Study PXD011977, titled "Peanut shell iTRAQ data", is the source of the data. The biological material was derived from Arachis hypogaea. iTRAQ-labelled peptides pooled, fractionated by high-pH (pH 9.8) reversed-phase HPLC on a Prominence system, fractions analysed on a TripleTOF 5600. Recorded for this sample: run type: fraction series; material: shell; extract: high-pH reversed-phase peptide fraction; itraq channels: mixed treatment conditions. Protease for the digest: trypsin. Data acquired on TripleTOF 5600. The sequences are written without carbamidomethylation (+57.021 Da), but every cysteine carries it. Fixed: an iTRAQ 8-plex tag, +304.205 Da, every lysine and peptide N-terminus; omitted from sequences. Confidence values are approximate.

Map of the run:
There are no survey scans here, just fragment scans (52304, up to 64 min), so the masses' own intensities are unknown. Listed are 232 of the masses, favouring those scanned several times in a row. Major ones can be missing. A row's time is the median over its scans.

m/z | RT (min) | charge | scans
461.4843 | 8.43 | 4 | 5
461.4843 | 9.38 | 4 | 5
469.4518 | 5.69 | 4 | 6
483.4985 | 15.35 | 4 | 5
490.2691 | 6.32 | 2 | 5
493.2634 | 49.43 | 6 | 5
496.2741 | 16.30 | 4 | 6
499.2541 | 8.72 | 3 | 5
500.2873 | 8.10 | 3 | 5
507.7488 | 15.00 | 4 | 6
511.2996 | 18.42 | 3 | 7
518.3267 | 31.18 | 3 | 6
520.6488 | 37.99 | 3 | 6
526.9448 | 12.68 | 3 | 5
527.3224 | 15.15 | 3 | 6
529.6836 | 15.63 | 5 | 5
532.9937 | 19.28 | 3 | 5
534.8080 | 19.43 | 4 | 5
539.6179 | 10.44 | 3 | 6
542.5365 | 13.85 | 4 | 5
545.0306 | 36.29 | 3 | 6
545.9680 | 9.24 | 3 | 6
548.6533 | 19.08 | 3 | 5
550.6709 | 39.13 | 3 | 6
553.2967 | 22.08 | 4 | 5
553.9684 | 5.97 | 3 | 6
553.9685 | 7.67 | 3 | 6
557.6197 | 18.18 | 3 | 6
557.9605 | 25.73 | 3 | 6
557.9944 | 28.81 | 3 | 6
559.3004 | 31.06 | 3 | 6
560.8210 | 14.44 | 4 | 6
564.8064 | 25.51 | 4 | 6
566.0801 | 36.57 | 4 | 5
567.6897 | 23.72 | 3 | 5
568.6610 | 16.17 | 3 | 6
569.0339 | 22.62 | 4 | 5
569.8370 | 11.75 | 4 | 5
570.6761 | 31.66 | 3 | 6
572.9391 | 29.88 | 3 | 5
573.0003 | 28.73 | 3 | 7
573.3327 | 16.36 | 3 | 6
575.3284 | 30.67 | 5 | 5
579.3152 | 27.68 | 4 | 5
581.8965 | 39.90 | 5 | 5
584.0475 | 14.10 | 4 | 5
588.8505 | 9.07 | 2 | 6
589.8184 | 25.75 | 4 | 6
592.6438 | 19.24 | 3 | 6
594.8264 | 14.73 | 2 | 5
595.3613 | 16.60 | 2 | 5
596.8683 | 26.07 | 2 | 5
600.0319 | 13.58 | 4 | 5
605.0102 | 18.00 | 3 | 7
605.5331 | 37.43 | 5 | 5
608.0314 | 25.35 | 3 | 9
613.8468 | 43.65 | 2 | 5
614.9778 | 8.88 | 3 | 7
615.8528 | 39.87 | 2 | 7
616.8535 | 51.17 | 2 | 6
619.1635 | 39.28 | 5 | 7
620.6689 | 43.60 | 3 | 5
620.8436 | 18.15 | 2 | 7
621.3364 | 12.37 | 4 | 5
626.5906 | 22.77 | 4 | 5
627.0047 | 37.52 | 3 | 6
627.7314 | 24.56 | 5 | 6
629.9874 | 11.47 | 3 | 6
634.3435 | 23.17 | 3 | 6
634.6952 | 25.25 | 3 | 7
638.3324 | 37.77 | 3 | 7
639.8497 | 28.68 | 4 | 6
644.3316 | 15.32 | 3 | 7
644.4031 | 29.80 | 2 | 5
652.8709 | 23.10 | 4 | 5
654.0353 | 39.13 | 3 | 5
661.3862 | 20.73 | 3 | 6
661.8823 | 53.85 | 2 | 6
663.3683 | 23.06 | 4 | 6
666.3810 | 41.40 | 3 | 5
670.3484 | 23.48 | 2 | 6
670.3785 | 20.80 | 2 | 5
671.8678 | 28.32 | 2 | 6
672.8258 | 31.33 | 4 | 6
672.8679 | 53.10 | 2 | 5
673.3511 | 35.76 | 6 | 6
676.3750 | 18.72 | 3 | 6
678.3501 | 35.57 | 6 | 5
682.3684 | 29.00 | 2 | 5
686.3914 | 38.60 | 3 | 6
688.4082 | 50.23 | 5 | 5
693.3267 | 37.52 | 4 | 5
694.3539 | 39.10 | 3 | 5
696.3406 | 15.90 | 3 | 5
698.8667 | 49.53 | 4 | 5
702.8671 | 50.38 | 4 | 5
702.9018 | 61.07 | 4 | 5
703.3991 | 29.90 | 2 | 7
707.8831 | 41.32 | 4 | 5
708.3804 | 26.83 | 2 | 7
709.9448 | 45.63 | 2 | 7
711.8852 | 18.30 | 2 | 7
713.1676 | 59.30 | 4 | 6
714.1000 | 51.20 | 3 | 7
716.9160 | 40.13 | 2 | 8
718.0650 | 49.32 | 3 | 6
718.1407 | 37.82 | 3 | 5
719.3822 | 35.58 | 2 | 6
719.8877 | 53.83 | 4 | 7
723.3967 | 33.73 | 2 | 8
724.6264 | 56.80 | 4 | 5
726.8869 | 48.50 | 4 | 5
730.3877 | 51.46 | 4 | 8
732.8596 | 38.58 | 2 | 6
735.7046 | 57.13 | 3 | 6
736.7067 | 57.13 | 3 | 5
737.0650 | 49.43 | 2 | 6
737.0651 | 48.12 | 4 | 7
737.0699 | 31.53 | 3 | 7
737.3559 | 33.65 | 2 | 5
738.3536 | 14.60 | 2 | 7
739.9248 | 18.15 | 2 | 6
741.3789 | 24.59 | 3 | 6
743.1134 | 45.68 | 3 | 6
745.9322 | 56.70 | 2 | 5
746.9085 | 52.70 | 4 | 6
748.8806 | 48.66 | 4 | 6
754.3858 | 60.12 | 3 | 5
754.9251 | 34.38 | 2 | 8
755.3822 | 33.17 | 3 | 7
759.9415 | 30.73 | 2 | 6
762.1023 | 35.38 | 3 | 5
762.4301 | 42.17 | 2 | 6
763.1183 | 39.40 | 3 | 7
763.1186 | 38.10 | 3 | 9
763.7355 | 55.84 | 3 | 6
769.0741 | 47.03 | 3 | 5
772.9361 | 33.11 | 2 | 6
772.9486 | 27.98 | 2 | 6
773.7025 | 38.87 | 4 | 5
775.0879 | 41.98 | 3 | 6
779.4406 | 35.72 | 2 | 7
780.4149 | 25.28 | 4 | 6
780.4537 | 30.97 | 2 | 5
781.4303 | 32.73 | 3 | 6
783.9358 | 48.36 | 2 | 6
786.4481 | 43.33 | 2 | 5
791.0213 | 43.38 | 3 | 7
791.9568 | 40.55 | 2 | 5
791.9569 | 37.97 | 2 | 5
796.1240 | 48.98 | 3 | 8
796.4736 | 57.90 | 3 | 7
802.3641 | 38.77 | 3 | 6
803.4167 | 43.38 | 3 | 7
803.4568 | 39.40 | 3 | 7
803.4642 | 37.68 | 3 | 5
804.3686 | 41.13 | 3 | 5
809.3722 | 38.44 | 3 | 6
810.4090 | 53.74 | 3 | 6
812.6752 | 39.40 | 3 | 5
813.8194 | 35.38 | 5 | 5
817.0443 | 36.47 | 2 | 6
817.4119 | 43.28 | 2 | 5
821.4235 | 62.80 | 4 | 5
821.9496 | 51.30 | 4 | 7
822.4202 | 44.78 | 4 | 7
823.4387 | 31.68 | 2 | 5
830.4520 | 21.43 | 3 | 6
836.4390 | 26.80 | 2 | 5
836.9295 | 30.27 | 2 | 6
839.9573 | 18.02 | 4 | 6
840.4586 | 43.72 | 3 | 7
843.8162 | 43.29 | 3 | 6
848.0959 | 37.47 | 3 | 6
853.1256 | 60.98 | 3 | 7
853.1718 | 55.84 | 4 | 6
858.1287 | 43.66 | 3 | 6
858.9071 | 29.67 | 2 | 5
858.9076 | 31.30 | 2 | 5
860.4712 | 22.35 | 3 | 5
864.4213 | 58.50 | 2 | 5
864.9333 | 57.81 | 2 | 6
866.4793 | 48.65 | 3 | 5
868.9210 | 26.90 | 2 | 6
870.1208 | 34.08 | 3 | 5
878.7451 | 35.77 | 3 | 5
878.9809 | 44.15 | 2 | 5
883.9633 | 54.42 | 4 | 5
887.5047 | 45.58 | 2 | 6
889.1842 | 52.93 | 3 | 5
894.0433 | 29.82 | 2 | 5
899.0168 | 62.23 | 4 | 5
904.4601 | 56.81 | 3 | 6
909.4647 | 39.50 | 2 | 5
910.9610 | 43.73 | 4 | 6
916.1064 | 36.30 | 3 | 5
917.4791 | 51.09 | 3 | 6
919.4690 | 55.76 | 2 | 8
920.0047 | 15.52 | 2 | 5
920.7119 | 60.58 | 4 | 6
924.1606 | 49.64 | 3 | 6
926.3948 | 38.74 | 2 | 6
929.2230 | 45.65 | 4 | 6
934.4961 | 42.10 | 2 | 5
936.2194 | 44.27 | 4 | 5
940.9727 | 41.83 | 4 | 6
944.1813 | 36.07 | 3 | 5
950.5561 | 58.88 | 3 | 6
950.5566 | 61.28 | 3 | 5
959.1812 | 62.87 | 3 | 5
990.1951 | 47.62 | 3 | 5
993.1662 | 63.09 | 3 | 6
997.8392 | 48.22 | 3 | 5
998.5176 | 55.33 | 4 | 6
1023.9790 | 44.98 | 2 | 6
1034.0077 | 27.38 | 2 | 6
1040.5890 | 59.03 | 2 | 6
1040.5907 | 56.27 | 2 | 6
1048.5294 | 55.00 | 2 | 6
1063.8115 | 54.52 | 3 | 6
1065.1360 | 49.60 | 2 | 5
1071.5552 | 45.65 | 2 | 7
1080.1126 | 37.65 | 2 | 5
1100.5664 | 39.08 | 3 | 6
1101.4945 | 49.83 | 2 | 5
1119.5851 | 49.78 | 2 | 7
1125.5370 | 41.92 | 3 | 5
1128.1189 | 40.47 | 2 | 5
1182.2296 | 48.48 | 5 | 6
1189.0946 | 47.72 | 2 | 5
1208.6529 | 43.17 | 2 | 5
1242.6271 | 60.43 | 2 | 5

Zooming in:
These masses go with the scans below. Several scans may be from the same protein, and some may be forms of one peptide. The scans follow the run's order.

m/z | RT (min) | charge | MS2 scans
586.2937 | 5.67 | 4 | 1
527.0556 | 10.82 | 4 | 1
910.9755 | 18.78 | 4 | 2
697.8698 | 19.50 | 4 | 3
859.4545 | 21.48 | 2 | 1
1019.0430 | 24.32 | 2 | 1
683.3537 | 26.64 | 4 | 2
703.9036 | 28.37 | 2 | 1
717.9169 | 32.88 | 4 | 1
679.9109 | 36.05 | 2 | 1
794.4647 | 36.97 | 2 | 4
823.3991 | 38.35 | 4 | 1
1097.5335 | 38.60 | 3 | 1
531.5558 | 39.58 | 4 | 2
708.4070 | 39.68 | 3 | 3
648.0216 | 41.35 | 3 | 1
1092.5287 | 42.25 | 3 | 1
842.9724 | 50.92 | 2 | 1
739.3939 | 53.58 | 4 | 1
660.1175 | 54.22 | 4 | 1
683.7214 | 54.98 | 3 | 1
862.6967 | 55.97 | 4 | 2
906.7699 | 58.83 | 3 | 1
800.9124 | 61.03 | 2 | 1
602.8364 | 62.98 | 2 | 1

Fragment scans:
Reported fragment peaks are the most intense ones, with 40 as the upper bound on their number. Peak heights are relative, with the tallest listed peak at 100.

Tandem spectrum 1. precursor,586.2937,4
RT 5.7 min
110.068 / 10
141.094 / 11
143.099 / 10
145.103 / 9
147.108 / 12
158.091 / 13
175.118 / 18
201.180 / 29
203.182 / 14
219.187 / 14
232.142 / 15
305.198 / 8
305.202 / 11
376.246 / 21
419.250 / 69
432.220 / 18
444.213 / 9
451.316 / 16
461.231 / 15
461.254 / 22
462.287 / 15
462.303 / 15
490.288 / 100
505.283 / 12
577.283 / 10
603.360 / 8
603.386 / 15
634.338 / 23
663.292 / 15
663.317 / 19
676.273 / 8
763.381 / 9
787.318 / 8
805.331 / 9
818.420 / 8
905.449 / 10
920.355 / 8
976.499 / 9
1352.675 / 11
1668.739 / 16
Likeliest peptide: NALASGGDKDEEDAEGR (confidence 0.99)
From: Ankyrin repeat domain-containing protein 2B (Ahy_A05g021723, A0A445CY91)
Explained peaks: 158.091 is y1-NH3, 175.118 is y1, 232.142 is y2, 419.250 is b1, 432.220 is y4, 462.303 is a2, 490.288 is b2, 603.386 is b3, 787.318 is y7-H2O, 805.331 is y7, 920.355 is y8, 1352.675 is y9, 1668.739 is y13

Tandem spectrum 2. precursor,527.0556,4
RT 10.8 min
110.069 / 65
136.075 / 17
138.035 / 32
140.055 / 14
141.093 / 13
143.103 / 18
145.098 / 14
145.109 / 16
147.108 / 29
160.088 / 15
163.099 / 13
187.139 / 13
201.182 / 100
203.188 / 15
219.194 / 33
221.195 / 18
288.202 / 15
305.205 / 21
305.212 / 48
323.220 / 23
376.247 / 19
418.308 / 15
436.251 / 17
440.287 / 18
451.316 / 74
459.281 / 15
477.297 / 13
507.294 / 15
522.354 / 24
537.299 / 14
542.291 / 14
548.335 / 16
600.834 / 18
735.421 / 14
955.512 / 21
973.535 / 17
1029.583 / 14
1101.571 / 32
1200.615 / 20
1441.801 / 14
Likeliest peptide: IETSHTQVIQAAAK (confidence 0.99)
From: Cytochrome B561-related protein (Ahy_A03g016850, A0A445E4H8)
Explained peaks: 110.069 is imm. H, 305.212 is whole tag, 451.316 is y1, 522.354 is y2, 542.291 is b7-H2O²⁺, 600.834 is b8²⁺, 735.421 is b4, 955.512 is b6-H2O, 973.535 is b6, 1101.571 is b7, 1441.801 is b10

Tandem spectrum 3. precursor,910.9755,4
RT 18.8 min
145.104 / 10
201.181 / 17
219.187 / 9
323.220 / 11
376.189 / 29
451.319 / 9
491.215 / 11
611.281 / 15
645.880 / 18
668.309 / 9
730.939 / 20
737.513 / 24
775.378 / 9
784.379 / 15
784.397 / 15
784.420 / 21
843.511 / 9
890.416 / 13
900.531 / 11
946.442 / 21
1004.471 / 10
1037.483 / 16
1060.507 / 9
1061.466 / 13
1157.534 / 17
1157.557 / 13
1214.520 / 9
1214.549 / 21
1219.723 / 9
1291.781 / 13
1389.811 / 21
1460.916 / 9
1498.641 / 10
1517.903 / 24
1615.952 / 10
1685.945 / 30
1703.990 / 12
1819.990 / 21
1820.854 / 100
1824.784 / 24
Likeliest peptide: KPQQEAVAGVSIPGVGGGGEGPGGGGGGGAVDGGSR (confidence 0.90)
From: RRM domain-containing protein (Ahy_B01g052073, A0A445ANH1)
Explained peaks: 376.189 is y4, 491.215 is y5, 645.880 is b6²⁺, 730.939 is b8²⁺, 737.513 is b1, 775.378 is y9, 900.531 is b12-NH3²⁺, 946.442 is y12, 1004.471 is y26-NH3²⁺, 1157.534 is y15, 1214.549 is y16, 1219.723 is b5, 1389.811 is b7, 1517.903 is b9, 1703.990 is b11

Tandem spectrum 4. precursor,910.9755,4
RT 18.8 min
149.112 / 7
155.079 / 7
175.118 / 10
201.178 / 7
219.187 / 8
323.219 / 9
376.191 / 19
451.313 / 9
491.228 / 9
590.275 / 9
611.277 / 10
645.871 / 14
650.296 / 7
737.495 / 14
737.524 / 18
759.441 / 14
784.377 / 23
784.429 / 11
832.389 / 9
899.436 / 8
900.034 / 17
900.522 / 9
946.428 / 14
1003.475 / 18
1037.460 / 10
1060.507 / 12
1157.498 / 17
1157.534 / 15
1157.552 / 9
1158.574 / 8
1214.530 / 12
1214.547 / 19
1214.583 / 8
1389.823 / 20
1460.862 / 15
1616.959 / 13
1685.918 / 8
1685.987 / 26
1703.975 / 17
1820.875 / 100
The same precursor as scan 3 and at about the same time. Shared peaks include scan 3's b1, b7, b11, y4, y12, y15 and y16.
Likeliest peptide: KPQQEAVAGVSIPGVGGGGEGPGGGGGGGAVDGGSR (confidence 0.90)
From: RRM domain-containing protein (Ahy_B01g052073, A0A445ANH1)
Explained peaks: 175.118 is y1, 376.191 is y4, 491.228 is y5, 737.524 is b1, 759.441 is b9²⁺, 832.389 is y10, 900.034 is b12-H2O²⁺, 900.522 is b12-NH3²⁺, 946.428 is y12, 1157.534 is y15, 1214.547 is y16, 1389.823 is b7, 1460.862 is b8, 1616.959 is b10, 1685.987 is b11-H2O, 1703.975 is b11

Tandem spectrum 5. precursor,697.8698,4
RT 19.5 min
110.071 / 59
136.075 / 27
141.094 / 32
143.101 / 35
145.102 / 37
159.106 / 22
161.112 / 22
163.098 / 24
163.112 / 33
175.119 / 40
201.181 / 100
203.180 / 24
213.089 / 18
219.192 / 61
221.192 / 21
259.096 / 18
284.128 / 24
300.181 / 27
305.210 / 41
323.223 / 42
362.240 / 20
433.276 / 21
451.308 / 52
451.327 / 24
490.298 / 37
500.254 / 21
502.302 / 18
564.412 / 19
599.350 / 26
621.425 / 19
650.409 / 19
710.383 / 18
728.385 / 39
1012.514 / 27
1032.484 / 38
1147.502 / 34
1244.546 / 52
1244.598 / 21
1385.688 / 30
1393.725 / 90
Likeliest peptide: GAGHTAAELKPN(+0.98)ESYVMFTR (confidence 0.85)
From: Serine carboxypeptidase-like (Ahy_A02g007117, A0A445EBW9)
Explained peaks: 110.071 is imm. H, 136.075 is imm. Y, 175.119 is y1, 305.210 is whole tag, 362.240 is b1, 433.276 is b2, 490.298 is b3, 500.254 is b8²⁺, 710.383 is b5-H2O, 728.385 is b5, 1032.484 is y8, 1147.502 is y9, 1244.546 is y10

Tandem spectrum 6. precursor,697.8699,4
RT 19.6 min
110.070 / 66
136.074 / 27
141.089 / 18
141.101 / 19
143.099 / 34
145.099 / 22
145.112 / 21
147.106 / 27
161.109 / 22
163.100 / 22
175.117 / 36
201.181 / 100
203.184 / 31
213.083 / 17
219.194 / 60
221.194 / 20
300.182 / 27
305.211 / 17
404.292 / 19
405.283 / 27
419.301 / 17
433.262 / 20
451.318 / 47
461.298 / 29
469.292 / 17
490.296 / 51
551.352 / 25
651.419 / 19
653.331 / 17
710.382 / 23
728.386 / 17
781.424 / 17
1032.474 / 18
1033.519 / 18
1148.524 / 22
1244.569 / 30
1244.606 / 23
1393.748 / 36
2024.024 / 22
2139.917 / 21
Same precursor as scan 5 and at about the same time. Shared peaks include that scan's b3, b5, y1, y8 and y10.
Likeliest peptide: GAGHTAAELKPN(+0.98)ESYVMFTR (confidence 0.75); GAGHTAAELKPNESYVMFTR via the M+1 peak (confidence 0.10)
From: Serine carboxypeptidase-like (Ahy_A02g007117, A0A445EBW9)
Explained peaks (top candidate): 110.070 is imm. H, 136.074 is imm. Y, 175.117 is y1, 305.211 is whole tag, 405.283 is a2, 433.262 is b2, 490.296 is b3, 653.331 is y5, 710.382 is b5-H2O, 728.386 is b5, 781.424 is b6-H2O, 1032.474 is y8, 1244.569 is y10

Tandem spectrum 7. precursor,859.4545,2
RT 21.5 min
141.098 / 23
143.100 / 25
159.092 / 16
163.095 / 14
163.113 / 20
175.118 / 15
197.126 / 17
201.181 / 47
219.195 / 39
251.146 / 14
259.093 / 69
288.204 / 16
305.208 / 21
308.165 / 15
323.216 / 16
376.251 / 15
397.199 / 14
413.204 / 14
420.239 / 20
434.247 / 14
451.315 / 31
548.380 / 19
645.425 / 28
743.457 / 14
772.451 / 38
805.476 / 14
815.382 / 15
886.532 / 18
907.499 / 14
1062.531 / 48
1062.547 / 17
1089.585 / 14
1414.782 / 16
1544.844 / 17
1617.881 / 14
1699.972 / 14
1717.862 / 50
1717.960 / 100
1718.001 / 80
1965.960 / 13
Likeliest peptide: unknown

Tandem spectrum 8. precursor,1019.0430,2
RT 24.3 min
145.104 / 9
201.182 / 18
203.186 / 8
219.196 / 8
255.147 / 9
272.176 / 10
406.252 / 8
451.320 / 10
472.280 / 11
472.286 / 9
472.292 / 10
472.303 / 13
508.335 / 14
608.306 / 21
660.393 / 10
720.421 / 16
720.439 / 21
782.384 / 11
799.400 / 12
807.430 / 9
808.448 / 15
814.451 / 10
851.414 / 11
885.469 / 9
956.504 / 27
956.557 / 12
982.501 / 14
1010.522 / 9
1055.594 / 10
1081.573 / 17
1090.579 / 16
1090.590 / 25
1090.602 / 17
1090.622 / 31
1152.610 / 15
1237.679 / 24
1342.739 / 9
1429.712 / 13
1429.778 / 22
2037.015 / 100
Likeliest peptide: TSDSSSLVAAGGLDSLPR (confidence 0.99)
From: Protein MOR1 (Ahy_A09g041405, A0A445BCP2)
Explained peaks: 255.147 is y2-NH3, 272.176 is y2, 472.286 is y4, 782.384 is b5, 814.451 is y8, 851.414 is b6-H2O, 885.469 is y9, 956.504 is y10, 982.501 is b7, 1010.522 is prec-NH3²⁺, 1055.594 is y11, 1081.573 is b8, 1152.610 is b9, 1237.679 is y13-H2O, 1342.739 is y14, 1429.778 is y15

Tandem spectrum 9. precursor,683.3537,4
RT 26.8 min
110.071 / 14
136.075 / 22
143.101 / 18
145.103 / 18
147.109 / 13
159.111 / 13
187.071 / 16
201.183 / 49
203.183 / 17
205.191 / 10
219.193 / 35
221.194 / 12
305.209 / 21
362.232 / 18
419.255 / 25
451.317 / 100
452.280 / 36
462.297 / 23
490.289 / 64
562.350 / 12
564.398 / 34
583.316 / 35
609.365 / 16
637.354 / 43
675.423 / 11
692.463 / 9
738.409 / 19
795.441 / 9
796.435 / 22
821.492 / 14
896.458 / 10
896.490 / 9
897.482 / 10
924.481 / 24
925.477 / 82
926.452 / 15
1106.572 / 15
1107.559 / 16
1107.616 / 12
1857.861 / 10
Likeliest peptide: FMPSQADEEAHQLSYLQK (confidence 0.60)
From: TBCC domain-containing protein 1 (Ahy_A06g026663, A0A445CL94), if the peptide is right
Explained peaks: 110.071 is imm. H, 136.075 is imm. Y, 451.317 is y1, 452.280 is b1, 562.350 is y2-NH3, 583.316 is b2, 675.423 is y3-NH3, 692.463 is y3, 1857.861 is b14-H2O

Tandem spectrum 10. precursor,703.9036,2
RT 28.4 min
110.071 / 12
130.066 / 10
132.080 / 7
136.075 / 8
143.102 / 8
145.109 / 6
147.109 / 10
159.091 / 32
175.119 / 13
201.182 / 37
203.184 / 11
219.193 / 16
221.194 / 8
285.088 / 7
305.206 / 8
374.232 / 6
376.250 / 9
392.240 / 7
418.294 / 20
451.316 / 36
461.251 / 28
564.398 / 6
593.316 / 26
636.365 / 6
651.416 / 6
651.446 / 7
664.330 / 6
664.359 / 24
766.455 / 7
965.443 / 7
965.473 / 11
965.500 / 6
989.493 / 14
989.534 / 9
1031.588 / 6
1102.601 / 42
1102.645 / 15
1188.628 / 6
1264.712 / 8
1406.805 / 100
Likeliest peptide: AEILSAELTR (confidence 0.20); IGLVGGSSWAR (confidence 0.10)
From: WEB family protein (Ahy_B03g067580, A0A445A763), if the peptide is right
Explained peaks (top candidate): 175.119 is y1, 376.250 is b1, 1031.588 is y9

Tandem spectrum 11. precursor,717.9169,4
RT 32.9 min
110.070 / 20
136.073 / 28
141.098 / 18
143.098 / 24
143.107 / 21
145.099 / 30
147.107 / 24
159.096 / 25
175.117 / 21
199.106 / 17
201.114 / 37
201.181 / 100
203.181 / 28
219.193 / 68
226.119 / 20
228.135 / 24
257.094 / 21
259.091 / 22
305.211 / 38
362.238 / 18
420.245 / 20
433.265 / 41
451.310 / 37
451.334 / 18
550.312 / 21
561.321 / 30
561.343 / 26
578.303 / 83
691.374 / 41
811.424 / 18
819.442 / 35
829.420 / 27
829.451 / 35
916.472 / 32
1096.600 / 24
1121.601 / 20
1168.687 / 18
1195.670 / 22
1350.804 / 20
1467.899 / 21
Likeliest peptide: GSELQNQLNLVQEDLKK (confidence 0.90)
From: WEB family protein (Ahy_B03g067580, A0A445A763)
Explained peaks: 305.211 is whole tag, 362.238 is b1, 451.310 is y1, 550.312 is a3, 578.303 is b3, 691.374 is b4, 819.442 is b5, 916.472 is b6-NH3, 1350.804 is y6-H2O, 1467.899 is y7

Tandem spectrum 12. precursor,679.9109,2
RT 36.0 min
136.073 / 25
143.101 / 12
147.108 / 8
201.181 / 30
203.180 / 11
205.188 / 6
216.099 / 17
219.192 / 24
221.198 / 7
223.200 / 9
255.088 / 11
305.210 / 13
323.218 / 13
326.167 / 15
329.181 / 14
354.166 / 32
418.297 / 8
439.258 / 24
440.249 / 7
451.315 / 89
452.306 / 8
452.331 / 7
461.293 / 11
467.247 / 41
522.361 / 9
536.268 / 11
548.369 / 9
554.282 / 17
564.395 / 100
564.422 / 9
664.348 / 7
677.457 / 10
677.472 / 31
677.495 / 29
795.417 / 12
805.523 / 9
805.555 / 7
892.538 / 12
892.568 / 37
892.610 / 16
Likeliest peptide: no reliable match

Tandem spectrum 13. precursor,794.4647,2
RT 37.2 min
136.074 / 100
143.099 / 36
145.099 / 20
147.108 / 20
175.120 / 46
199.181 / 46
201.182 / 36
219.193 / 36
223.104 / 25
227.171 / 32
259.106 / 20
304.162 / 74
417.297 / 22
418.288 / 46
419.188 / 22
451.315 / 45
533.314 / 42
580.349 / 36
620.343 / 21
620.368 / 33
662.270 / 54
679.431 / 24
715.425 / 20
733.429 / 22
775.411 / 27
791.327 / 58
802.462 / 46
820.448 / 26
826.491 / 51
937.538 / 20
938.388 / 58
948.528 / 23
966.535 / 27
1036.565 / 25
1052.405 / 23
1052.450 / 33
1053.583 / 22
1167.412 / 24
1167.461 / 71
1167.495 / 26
Likeliest peptide: not identified

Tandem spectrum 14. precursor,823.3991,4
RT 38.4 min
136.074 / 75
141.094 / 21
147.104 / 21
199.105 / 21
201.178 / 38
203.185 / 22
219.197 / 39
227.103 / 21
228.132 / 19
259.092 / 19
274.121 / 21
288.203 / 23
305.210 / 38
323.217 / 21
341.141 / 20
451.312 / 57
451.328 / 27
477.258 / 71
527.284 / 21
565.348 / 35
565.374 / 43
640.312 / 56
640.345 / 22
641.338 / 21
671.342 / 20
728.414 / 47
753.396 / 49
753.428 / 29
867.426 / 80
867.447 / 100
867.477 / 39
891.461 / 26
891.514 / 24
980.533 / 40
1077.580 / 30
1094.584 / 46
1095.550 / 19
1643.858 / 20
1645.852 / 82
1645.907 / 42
Likeliest peptide: GDYLNINPENTLCLSDM(+15.99)EYYNK (confidence 0.90)
From: Serine carboxypeptidase-like (Ahy_A02g007117, A0A445EBW9)
Explained peaks: 136.074 is imm. Y, 305.210 is whole tag, 341.141 is int(NPE), 451.312 is y1, 477.258 is b2, 565.348 is y2, 640.312 is b3, 728.414 is y3, 753.396 is b4, 867.447 is b5, 980.533 is b6, 1094.584 is b7

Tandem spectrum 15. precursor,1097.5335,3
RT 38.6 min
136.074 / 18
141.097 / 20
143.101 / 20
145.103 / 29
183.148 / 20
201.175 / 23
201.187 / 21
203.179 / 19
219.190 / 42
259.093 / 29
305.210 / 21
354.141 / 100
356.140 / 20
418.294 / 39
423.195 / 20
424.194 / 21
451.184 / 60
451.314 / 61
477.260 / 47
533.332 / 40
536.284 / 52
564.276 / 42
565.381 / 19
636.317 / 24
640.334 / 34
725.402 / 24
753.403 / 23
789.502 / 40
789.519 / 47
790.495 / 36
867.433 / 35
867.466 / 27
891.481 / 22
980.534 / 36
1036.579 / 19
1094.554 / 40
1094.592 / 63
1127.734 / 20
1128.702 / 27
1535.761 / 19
Same neutral mass as scan 14, at another charge and at about the same time. Shared peaks include that scan's b2, b4, b5, b6, b7 and y1.
Likeliest peptide: GDYLNINPENTLCLSDM(+15.99)EYYNK (confidence 0.90)
From: Serine carboxypeptidase-like (Ahy_A02g007117, A0A445EBW9)
Explained peaks: 136.074 is imm. Y, 305.210 is whole tag, 451.314 is y1, 477.260 is b2, 640.334 is b3, 753.403 is b4, 867.466 is b5, 891.481 is y4, 980.534 is b6, 1094.592 is b7, 1535.761 is b11

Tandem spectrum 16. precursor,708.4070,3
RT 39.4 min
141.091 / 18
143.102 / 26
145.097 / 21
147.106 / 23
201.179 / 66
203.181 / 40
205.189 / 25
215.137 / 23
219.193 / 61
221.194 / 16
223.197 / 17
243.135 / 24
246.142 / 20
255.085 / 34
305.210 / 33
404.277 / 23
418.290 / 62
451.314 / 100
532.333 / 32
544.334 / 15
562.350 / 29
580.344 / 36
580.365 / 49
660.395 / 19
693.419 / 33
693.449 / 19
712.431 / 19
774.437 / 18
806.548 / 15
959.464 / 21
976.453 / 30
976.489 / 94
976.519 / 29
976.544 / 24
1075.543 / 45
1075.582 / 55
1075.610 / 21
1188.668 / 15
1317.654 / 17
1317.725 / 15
Likeliest peptide: LNNQSDVLELLEK (confidence 0.98)
From: Ankyrin repeat domain-containing protein 2B (Ahy_A05g021723, A0A445CY91)
Explained peaks: 305.210 is whole tag, 418.290 is b1, 451.314 is y1, 532.333 is b2, 562.350 is y2-H2O, 580.365 is y2, 693.449 is y3, 774.437 is b4, 959.464 is b6-NH3, 976.489 is b6, 1075.582 is b7, 1188.668 is b8

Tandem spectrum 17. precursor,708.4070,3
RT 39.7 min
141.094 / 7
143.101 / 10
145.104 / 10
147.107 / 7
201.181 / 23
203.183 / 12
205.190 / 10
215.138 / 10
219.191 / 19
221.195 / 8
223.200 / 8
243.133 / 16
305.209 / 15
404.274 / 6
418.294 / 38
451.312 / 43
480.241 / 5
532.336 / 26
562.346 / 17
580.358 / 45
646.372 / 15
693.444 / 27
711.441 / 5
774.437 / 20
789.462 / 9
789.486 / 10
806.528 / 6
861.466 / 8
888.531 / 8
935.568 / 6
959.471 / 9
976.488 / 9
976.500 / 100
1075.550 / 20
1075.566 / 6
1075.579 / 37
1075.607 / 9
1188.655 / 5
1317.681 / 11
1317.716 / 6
The same precursor as scan 16 and at about the same time. Recurring here: scan 16's b2, b4, b6, b7, b8, y1, y2 and y3.
Likeliest peptide: LNNQSDVLELLEK (confidence 0.99)
From: Ankyrin repeat domain-containing protein 2B (Ahy_A05g021723, A0A445CY91)
Explained peaks: 215.138 is int(LE-CO), 243.133 is int(LE), 305.209 is whole tag, 418.294 is b1, 451.312 is y1, 532.336 is b2, 562.346 is y2-H2O, 580.358 is y2, 646.372 is b3, 693.444 is y3, 774.437 is b4, 789.486 is y4-NH3, 806.528 is y4, 861.466 is b5, 935.568 is y5, 959.471 is b6-NH3, 976.500 is b6, 1075.566 is b7, 1188.655 is b8, 1317.681 is b9

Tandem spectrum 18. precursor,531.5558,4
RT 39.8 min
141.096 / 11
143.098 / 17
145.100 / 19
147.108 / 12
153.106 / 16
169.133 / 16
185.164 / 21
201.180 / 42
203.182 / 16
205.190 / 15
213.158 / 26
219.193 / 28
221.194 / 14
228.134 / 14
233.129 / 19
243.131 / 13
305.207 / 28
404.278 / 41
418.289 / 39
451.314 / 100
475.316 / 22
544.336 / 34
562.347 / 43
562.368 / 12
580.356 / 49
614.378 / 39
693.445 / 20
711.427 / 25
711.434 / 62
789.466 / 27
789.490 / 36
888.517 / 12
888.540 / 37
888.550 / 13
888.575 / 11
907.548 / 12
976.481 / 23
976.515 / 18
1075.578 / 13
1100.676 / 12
Same neutral mass as scan 16, in a different charge state and at about the same time. Recurring here: that scan's b1, b7, y1, y2 and y3.
Likeliest peptide: LNNQSDVLELLEK (confidence 0.99)
From: Ankyrin repeat domain-containing protein 2B (Ahy_A05g021723, A0A445CY91)
Explained peaks: 418.289 is b1, 451.314 is y1, 562.347 is y2-H2O, 580.356 is y2, 693.445 is y3, 789.490 is y4-NH3, 976.515 is b6, 1075.578 is b7

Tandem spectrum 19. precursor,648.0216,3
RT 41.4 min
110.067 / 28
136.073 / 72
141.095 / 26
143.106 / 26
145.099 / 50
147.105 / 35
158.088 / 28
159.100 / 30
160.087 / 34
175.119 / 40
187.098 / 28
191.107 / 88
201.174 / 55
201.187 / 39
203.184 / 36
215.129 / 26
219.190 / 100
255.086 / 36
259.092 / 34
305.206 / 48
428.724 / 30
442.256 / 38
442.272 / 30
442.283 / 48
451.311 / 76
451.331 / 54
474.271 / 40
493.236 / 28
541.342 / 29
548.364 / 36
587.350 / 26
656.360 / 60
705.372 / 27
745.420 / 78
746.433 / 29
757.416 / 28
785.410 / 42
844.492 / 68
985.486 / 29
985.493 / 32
Likeliest peptide: HVDEAELVSALLEGR (confidence 0.99)
From: glyoxylate reductase (NADP(+)) (Ahy_A07g037332, A0A445CIE8)
Explained peaks: 175.119 is y1, 428.724 is b5²⁺, 442.272 is b1, 474.271 is y4, 541.342 is b2, 587.350 is y5, 656.360 is b3, 745.420 is y7, 757.416 is a4, 785.410 is b4, 844.492 is y8, 985.486 is b6

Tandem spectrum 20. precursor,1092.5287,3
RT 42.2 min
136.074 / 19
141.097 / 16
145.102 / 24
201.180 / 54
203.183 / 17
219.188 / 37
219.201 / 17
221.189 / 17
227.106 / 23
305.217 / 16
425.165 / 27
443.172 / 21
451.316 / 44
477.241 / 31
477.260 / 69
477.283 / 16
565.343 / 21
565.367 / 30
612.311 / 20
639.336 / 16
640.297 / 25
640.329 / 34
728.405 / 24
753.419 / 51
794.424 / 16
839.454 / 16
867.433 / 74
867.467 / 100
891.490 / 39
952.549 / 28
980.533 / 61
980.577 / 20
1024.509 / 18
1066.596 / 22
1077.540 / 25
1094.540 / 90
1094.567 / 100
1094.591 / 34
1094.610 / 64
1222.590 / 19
Likeliest peptide: GDYLNINPENTLCLSDMEYYNK via the M+1 peak (confidence 0.65); GDYLNINPEN(+0.98)TLCLSDMEYYNK (confidence 0.25)
From: Serine carboxypeptidase-like (Ahy_A02g007117, A0A445EBW9)
Explained peaks (top candidate): 136.074 is imm. Y, 451.316 is y1, 477.260 is b2, 565.367 is y2, 640.329 is b3, 753.419 is b4, 839.454 is a5, 867.467 is b5, 891.490 is y4, 952.549 is a6, 980.533 is b6, 1077.540 is b7-NH3, 1094.567 is b7

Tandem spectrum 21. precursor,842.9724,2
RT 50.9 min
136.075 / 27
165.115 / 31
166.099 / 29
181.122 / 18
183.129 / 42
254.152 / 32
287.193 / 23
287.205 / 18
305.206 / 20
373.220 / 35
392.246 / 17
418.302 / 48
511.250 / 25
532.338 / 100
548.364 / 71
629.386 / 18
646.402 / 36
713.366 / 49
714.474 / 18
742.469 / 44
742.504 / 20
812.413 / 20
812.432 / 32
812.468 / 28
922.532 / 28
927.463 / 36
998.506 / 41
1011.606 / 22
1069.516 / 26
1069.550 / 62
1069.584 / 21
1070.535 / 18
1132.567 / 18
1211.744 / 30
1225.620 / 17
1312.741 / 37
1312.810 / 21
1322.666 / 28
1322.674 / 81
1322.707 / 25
Likeliest peptide: no reliable match

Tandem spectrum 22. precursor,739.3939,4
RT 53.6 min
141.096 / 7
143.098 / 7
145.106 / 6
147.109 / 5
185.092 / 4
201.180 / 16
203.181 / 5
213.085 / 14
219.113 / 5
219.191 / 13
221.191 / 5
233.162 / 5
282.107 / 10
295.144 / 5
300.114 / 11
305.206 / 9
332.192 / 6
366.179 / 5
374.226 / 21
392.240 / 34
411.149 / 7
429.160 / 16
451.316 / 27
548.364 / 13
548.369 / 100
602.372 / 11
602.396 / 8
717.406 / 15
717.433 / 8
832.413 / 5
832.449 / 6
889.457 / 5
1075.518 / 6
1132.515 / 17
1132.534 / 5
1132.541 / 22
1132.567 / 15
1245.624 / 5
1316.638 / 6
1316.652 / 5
Likeliest peptide: unassigned

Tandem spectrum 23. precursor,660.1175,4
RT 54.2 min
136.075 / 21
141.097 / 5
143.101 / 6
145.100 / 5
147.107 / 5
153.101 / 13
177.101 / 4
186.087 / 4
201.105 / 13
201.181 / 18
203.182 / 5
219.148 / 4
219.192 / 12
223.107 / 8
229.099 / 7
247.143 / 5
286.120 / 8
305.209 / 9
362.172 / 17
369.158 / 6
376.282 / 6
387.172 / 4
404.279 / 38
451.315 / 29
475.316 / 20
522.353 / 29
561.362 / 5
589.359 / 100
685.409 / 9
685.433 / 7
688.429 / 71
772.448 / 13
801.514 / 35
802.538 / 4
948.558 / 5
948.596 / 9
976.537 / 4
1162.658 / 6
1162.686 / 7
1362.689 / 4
Likeliest peptide: VANVIFVDLPMGTGFSYAK (confidence 0.99)
From: Serine carboxypeptidase-like (Ahy_A02g007117, A0A445EBW9)
Explained peaks: 136.075 is imm. Y, 186.087 is int(AN), 201.105 is int(PM-CO), 219.148 is int(FV-CO), 229.099 is int(PM), 247.143 is int(FV), 286.120 is int(PMG), 305.209 is whole tag, 362.172 is int(FVD), 376.282 is a1, 404.279 is b1, 451.315 is y1, 475.316 is b2, 522.353 is y2, 561.362 is a3, 589.359 is b3, 685.409 is y3, 688.429 is b4, 772.448 is y4, 801.514 is b5, 976.537 is y6, 1162.686 is b8, 1362.689 is y10

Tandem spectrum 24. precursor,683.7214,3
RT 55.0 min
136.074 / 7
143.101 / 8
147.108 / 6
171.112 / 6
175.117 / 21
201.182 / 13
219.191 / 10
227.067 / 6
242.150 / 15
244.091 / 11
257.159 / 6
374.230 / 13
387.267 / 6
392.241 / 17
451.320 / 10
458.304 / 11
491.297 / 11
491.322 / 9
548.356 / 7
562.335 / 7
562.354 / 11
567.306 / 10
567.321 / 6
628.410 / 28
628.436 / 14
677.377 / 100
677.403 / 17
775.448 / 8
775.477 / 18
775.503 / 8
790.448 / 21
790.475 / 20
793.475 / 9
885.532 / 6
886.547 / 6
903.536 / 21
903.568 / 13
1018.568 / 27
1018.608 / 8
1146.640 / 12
Likeliest peptide: SVADLLQDQFGLALVR (confidence 0.99)
From: Multifunctional fusion protein (Ahy_B06g082481, A0A444YNE5)
Explained peaks: 171.112 is int(VA), 175.117 is y1, 242.150 is int(LQ), 244.091 is int(QD), 257.159 is y2-NH3, 387.267 is y3, 392.241 is b1, 458.304 is y4, 491.322 is b2, 562.354 is b3, 628.410 is y6, 677.377 is b4, 775.477 is y7, 790.448 is b5, 885.532 is b6-H2O, 903.536 is b6, 1018.568 is y9, 1146.640 is b8

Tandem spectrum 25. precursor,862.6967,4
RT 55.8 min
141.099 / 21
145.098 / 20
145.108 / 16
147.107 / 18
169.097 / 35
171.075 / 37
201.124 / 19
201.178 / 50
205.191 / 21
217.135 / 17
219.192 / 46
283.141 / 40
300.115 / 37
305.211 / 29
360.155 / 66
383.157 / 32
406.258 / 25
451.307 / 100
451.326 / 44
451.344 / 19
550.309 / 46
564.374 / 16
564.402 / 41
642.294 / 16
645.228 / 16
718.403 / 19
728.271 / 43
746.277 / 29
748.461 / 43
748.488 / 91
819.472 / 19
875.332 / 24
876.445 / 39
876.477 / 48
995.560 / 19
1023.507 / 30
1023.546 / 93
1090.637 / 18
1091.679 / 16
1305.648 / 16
Likeliest peptide: TSGPATGFPANPFDFSAMSGLLNDPSIK (confidence 0.90)
From: Ankyrin repeat domain-containing protein 2B (Ahy_A05g021723, A0A445CY91)
Explained peaks: 283.141 is int(PAN), 305.211 is whole tag, 360.155 is int(PFD), 406.258 is b1, 451.326 is y1, 550.309 is b3, 564.402 is y2, 718.403 is b5, 748.488 is y4, 876.477 is b7, 1023.546 is b8, 1090.637 is y7

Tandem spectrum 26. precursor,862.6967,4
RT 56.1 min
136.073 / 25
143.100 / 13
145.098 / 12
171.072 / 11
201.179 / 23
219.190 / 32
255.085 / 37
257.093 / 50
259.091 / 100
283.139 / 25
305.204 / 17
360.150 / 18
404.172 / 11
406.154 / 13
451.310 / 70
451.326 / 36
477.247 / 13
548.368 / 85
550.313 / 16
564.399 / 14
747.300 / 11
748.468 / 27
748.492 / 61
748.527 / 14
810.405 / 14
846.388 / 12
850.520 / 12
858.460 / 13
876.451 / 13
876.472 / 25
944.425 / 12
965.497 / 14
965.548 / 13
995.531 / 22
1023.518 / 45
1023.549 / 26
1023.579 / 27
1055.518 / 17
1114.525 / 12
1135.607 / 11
The same precursor as scan 25 and at about the same time. The peaks in common include that scan's b3, b7, b8, y1, y2 and y4.
Likeliest peptide: TSGPATGFPANPFDFSAMSGLLNDPSIK (confidence 0.90)
From: Ankyrin repeat domain-containing protein 2B (Ahy_A05g021723, A0A445CY91)
Explained peaks: 283.139 is int(PAN), 451.326 is y1, 550.313 is b3, 564.399 is y2, 748.492 is y4, 858.460 is b7-H2O, 876.472 is b7, 1023.518 is y16²⁺, 1023.549 is b8

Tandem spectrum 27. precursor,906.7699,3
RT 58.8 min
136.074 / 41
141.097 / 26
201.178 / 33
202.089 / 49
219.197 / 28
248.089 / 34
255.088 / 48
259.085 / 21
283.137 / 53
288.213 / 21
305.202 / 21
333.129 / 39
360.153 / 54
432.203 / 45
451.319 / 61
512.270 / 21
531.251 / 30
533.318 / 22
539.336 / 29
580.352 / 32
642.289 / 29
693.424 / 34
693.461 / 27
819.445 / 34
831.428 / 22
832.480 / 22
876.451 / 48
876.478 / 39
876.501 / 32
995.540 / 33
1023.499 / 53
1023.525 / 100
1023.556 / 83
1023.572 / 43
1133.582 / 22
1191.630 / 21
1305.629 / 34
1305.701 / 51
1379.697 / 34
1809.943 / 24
Likeliest peptide: TSGPATGFPANPFDFSAMSGLLND (confidence 0.60)
From: Ankyrin repeat domain-containing protein 2B (Ahy_A05g021723, A0A445CY91), if the peptide is right
Explained peaks: 248.089 is y2, 819.445 is b6, 876.478 is b7, 1023.556 is b8, 1191.630 is b10

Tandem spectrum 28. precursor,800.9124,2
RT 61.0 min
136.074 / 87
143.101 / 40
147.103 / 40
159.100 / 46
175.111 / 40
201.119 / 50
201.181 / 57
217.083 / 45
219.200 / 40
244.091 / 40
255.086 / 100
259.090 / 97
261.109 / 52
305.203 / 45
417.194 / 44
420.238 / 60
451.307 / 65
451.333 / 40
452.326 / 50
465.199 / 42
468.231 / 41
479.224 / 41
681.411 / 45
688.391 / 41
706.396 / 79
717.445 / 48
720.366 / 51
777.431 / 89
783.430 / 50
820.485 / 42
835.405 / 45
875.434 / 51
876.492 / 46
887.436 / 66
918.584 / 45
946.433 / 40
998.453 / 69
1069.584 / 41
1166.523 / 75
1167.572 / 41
Likeliest peptide: none found

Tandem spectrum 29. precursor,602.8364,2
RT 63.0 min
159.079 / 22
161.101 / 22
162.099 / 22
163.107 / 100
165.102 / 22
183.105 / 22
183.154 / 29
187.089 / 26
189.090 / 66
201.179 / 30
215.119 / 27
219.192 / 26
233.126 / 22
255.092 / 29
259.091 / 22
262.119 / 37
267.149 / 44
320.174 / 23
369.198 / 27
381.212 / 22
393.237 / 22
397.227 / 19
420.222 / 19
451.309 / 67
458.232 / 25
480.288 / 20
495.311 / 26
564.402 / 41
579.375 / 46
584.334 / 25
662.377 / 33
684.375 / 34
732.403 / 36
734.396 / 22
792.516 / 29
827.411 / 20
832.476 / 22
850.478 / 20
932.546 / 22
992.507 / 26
Likeliest peptide: no reliable match

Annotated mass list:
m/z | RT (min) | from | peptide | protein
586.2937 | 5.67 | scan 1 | NALASGGDKDEEDAEGR | Ankyrin repeat domain-containing protein 2B (A0A445CY91)
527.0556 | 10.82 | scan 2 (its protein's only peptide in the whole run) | IETSHTQVIQAAAK | Cytochrome B561-related protein (A0A445E4H8) (rests on one peptide)
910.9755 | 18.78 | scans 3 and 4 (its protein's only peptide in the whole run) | KPQQEAVAGVSIPGVGGGGEGPGGGGGGGAVDGGSR | RRM domain-containing protein (A0A445ANH1) (rests on one peptide)
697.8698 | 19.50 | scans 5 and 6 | GAGHTAAELKPN(+0.98)ESYVMFTR | Serine carboxypeptidase-like (A0A445EBW9)
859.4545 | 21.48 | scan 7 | no label | -
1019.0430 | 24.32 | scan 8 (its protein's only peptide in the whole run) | TSDSSSLVAAGGLDSLPR | Protein MOR1 (A0A445BCP2) (rests on one peptide)
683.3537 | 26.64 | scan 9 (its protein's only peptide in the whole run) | FMPSQADEEAHQLSYLQK (uncertain) | TBCC domain-containing protein 1 (A0A445CL94), if the peptide is right (rests on one peptide)
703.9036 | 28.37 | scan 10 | AEILSAELTR (only a guess) | WEB family protein (A0A445A763), if the peptide is right
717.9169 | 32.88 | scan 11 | GSELQNQLNLVQEDLKK | WEB family protein (A0A445A763)
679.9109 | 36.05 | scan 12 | no label | -
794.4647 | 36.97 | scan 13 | no label | -
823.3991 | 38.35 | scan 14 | GDYLNINPENTLCLSDM(+15.99)EYYNK | Serine carboxypeptidase-like (A0A445EBW9)
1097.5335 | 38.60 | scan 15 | GDYLNINPENTLCLSDM(+15.99)EYYNK | Serine carboxypeptidase-like (A0A445EBW9)
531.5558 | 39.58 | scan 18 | LNNQSDVLELLEK | Ankyrin repeat domain-containing protein 2B (A0A445CY91)
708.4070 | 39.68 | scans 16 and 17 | LNNQSDVLELLEK | Ankyrin repeat domain-containing protein 2B (A0A445CY91)
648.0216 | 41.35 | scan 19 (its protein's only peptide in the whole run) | HVDEAELVSALLEGR | glyoxylate reductase (NADP(+)) (A0A445CIE8) (rests on one peptide)
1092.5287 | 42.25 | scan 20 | GDYLNINPENTLCLSDMEYYNK via the M+1 peak (uncertain) | Serine carboxypeptidase-like (A0A445EBW9)
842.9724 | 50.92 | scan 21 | no label | -
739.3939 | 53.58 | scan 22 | no label | -
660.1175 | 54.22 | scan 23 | VANVIFVDLPMGTGFSYAK | Serine carboxypeptidase-like (A0A445EBW9)
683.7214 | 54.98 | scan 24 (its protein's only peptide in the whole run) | SVADLLQDQFGLALVR | Multifunctional fusion protein (A0A444YNE5) (rests on one peptide)
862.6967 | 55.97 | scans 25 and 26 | TSGPATGFPANPFDFSAMSGLLNDPSIK | Ankyrin repeat domain-containing protein 2B (A0A445CY91)
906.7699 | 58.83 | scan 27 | TSGPATGFPANPFDFSAMSGLLND (uncertain) | Ankyrin repeat domain-containing protein 2B (A0A445CY91), if the peptide is right
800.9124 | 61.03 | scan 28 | no label | -
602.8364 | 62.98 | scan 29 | no label | -

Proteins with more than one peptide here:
- Scans 1, 16, 17, 18, 25 and 26: 3 peptides of Ankyrin repeat domain-containing protein 2B (Ahy_A05g021723, A0A445CY91). These scans cover residues 37-64, 239-255 and 329-341 of its 345 residues. Scan 27 may belong here too.
- Scans 5, 6, 14, 15, 20 and 23: 3 peptides of Serine carboxypeptidase-like (Ahy_A02g007117, A0A445EBW9). These scans cover residues 132-150, 259-280 and 448-467 of its 474 residues.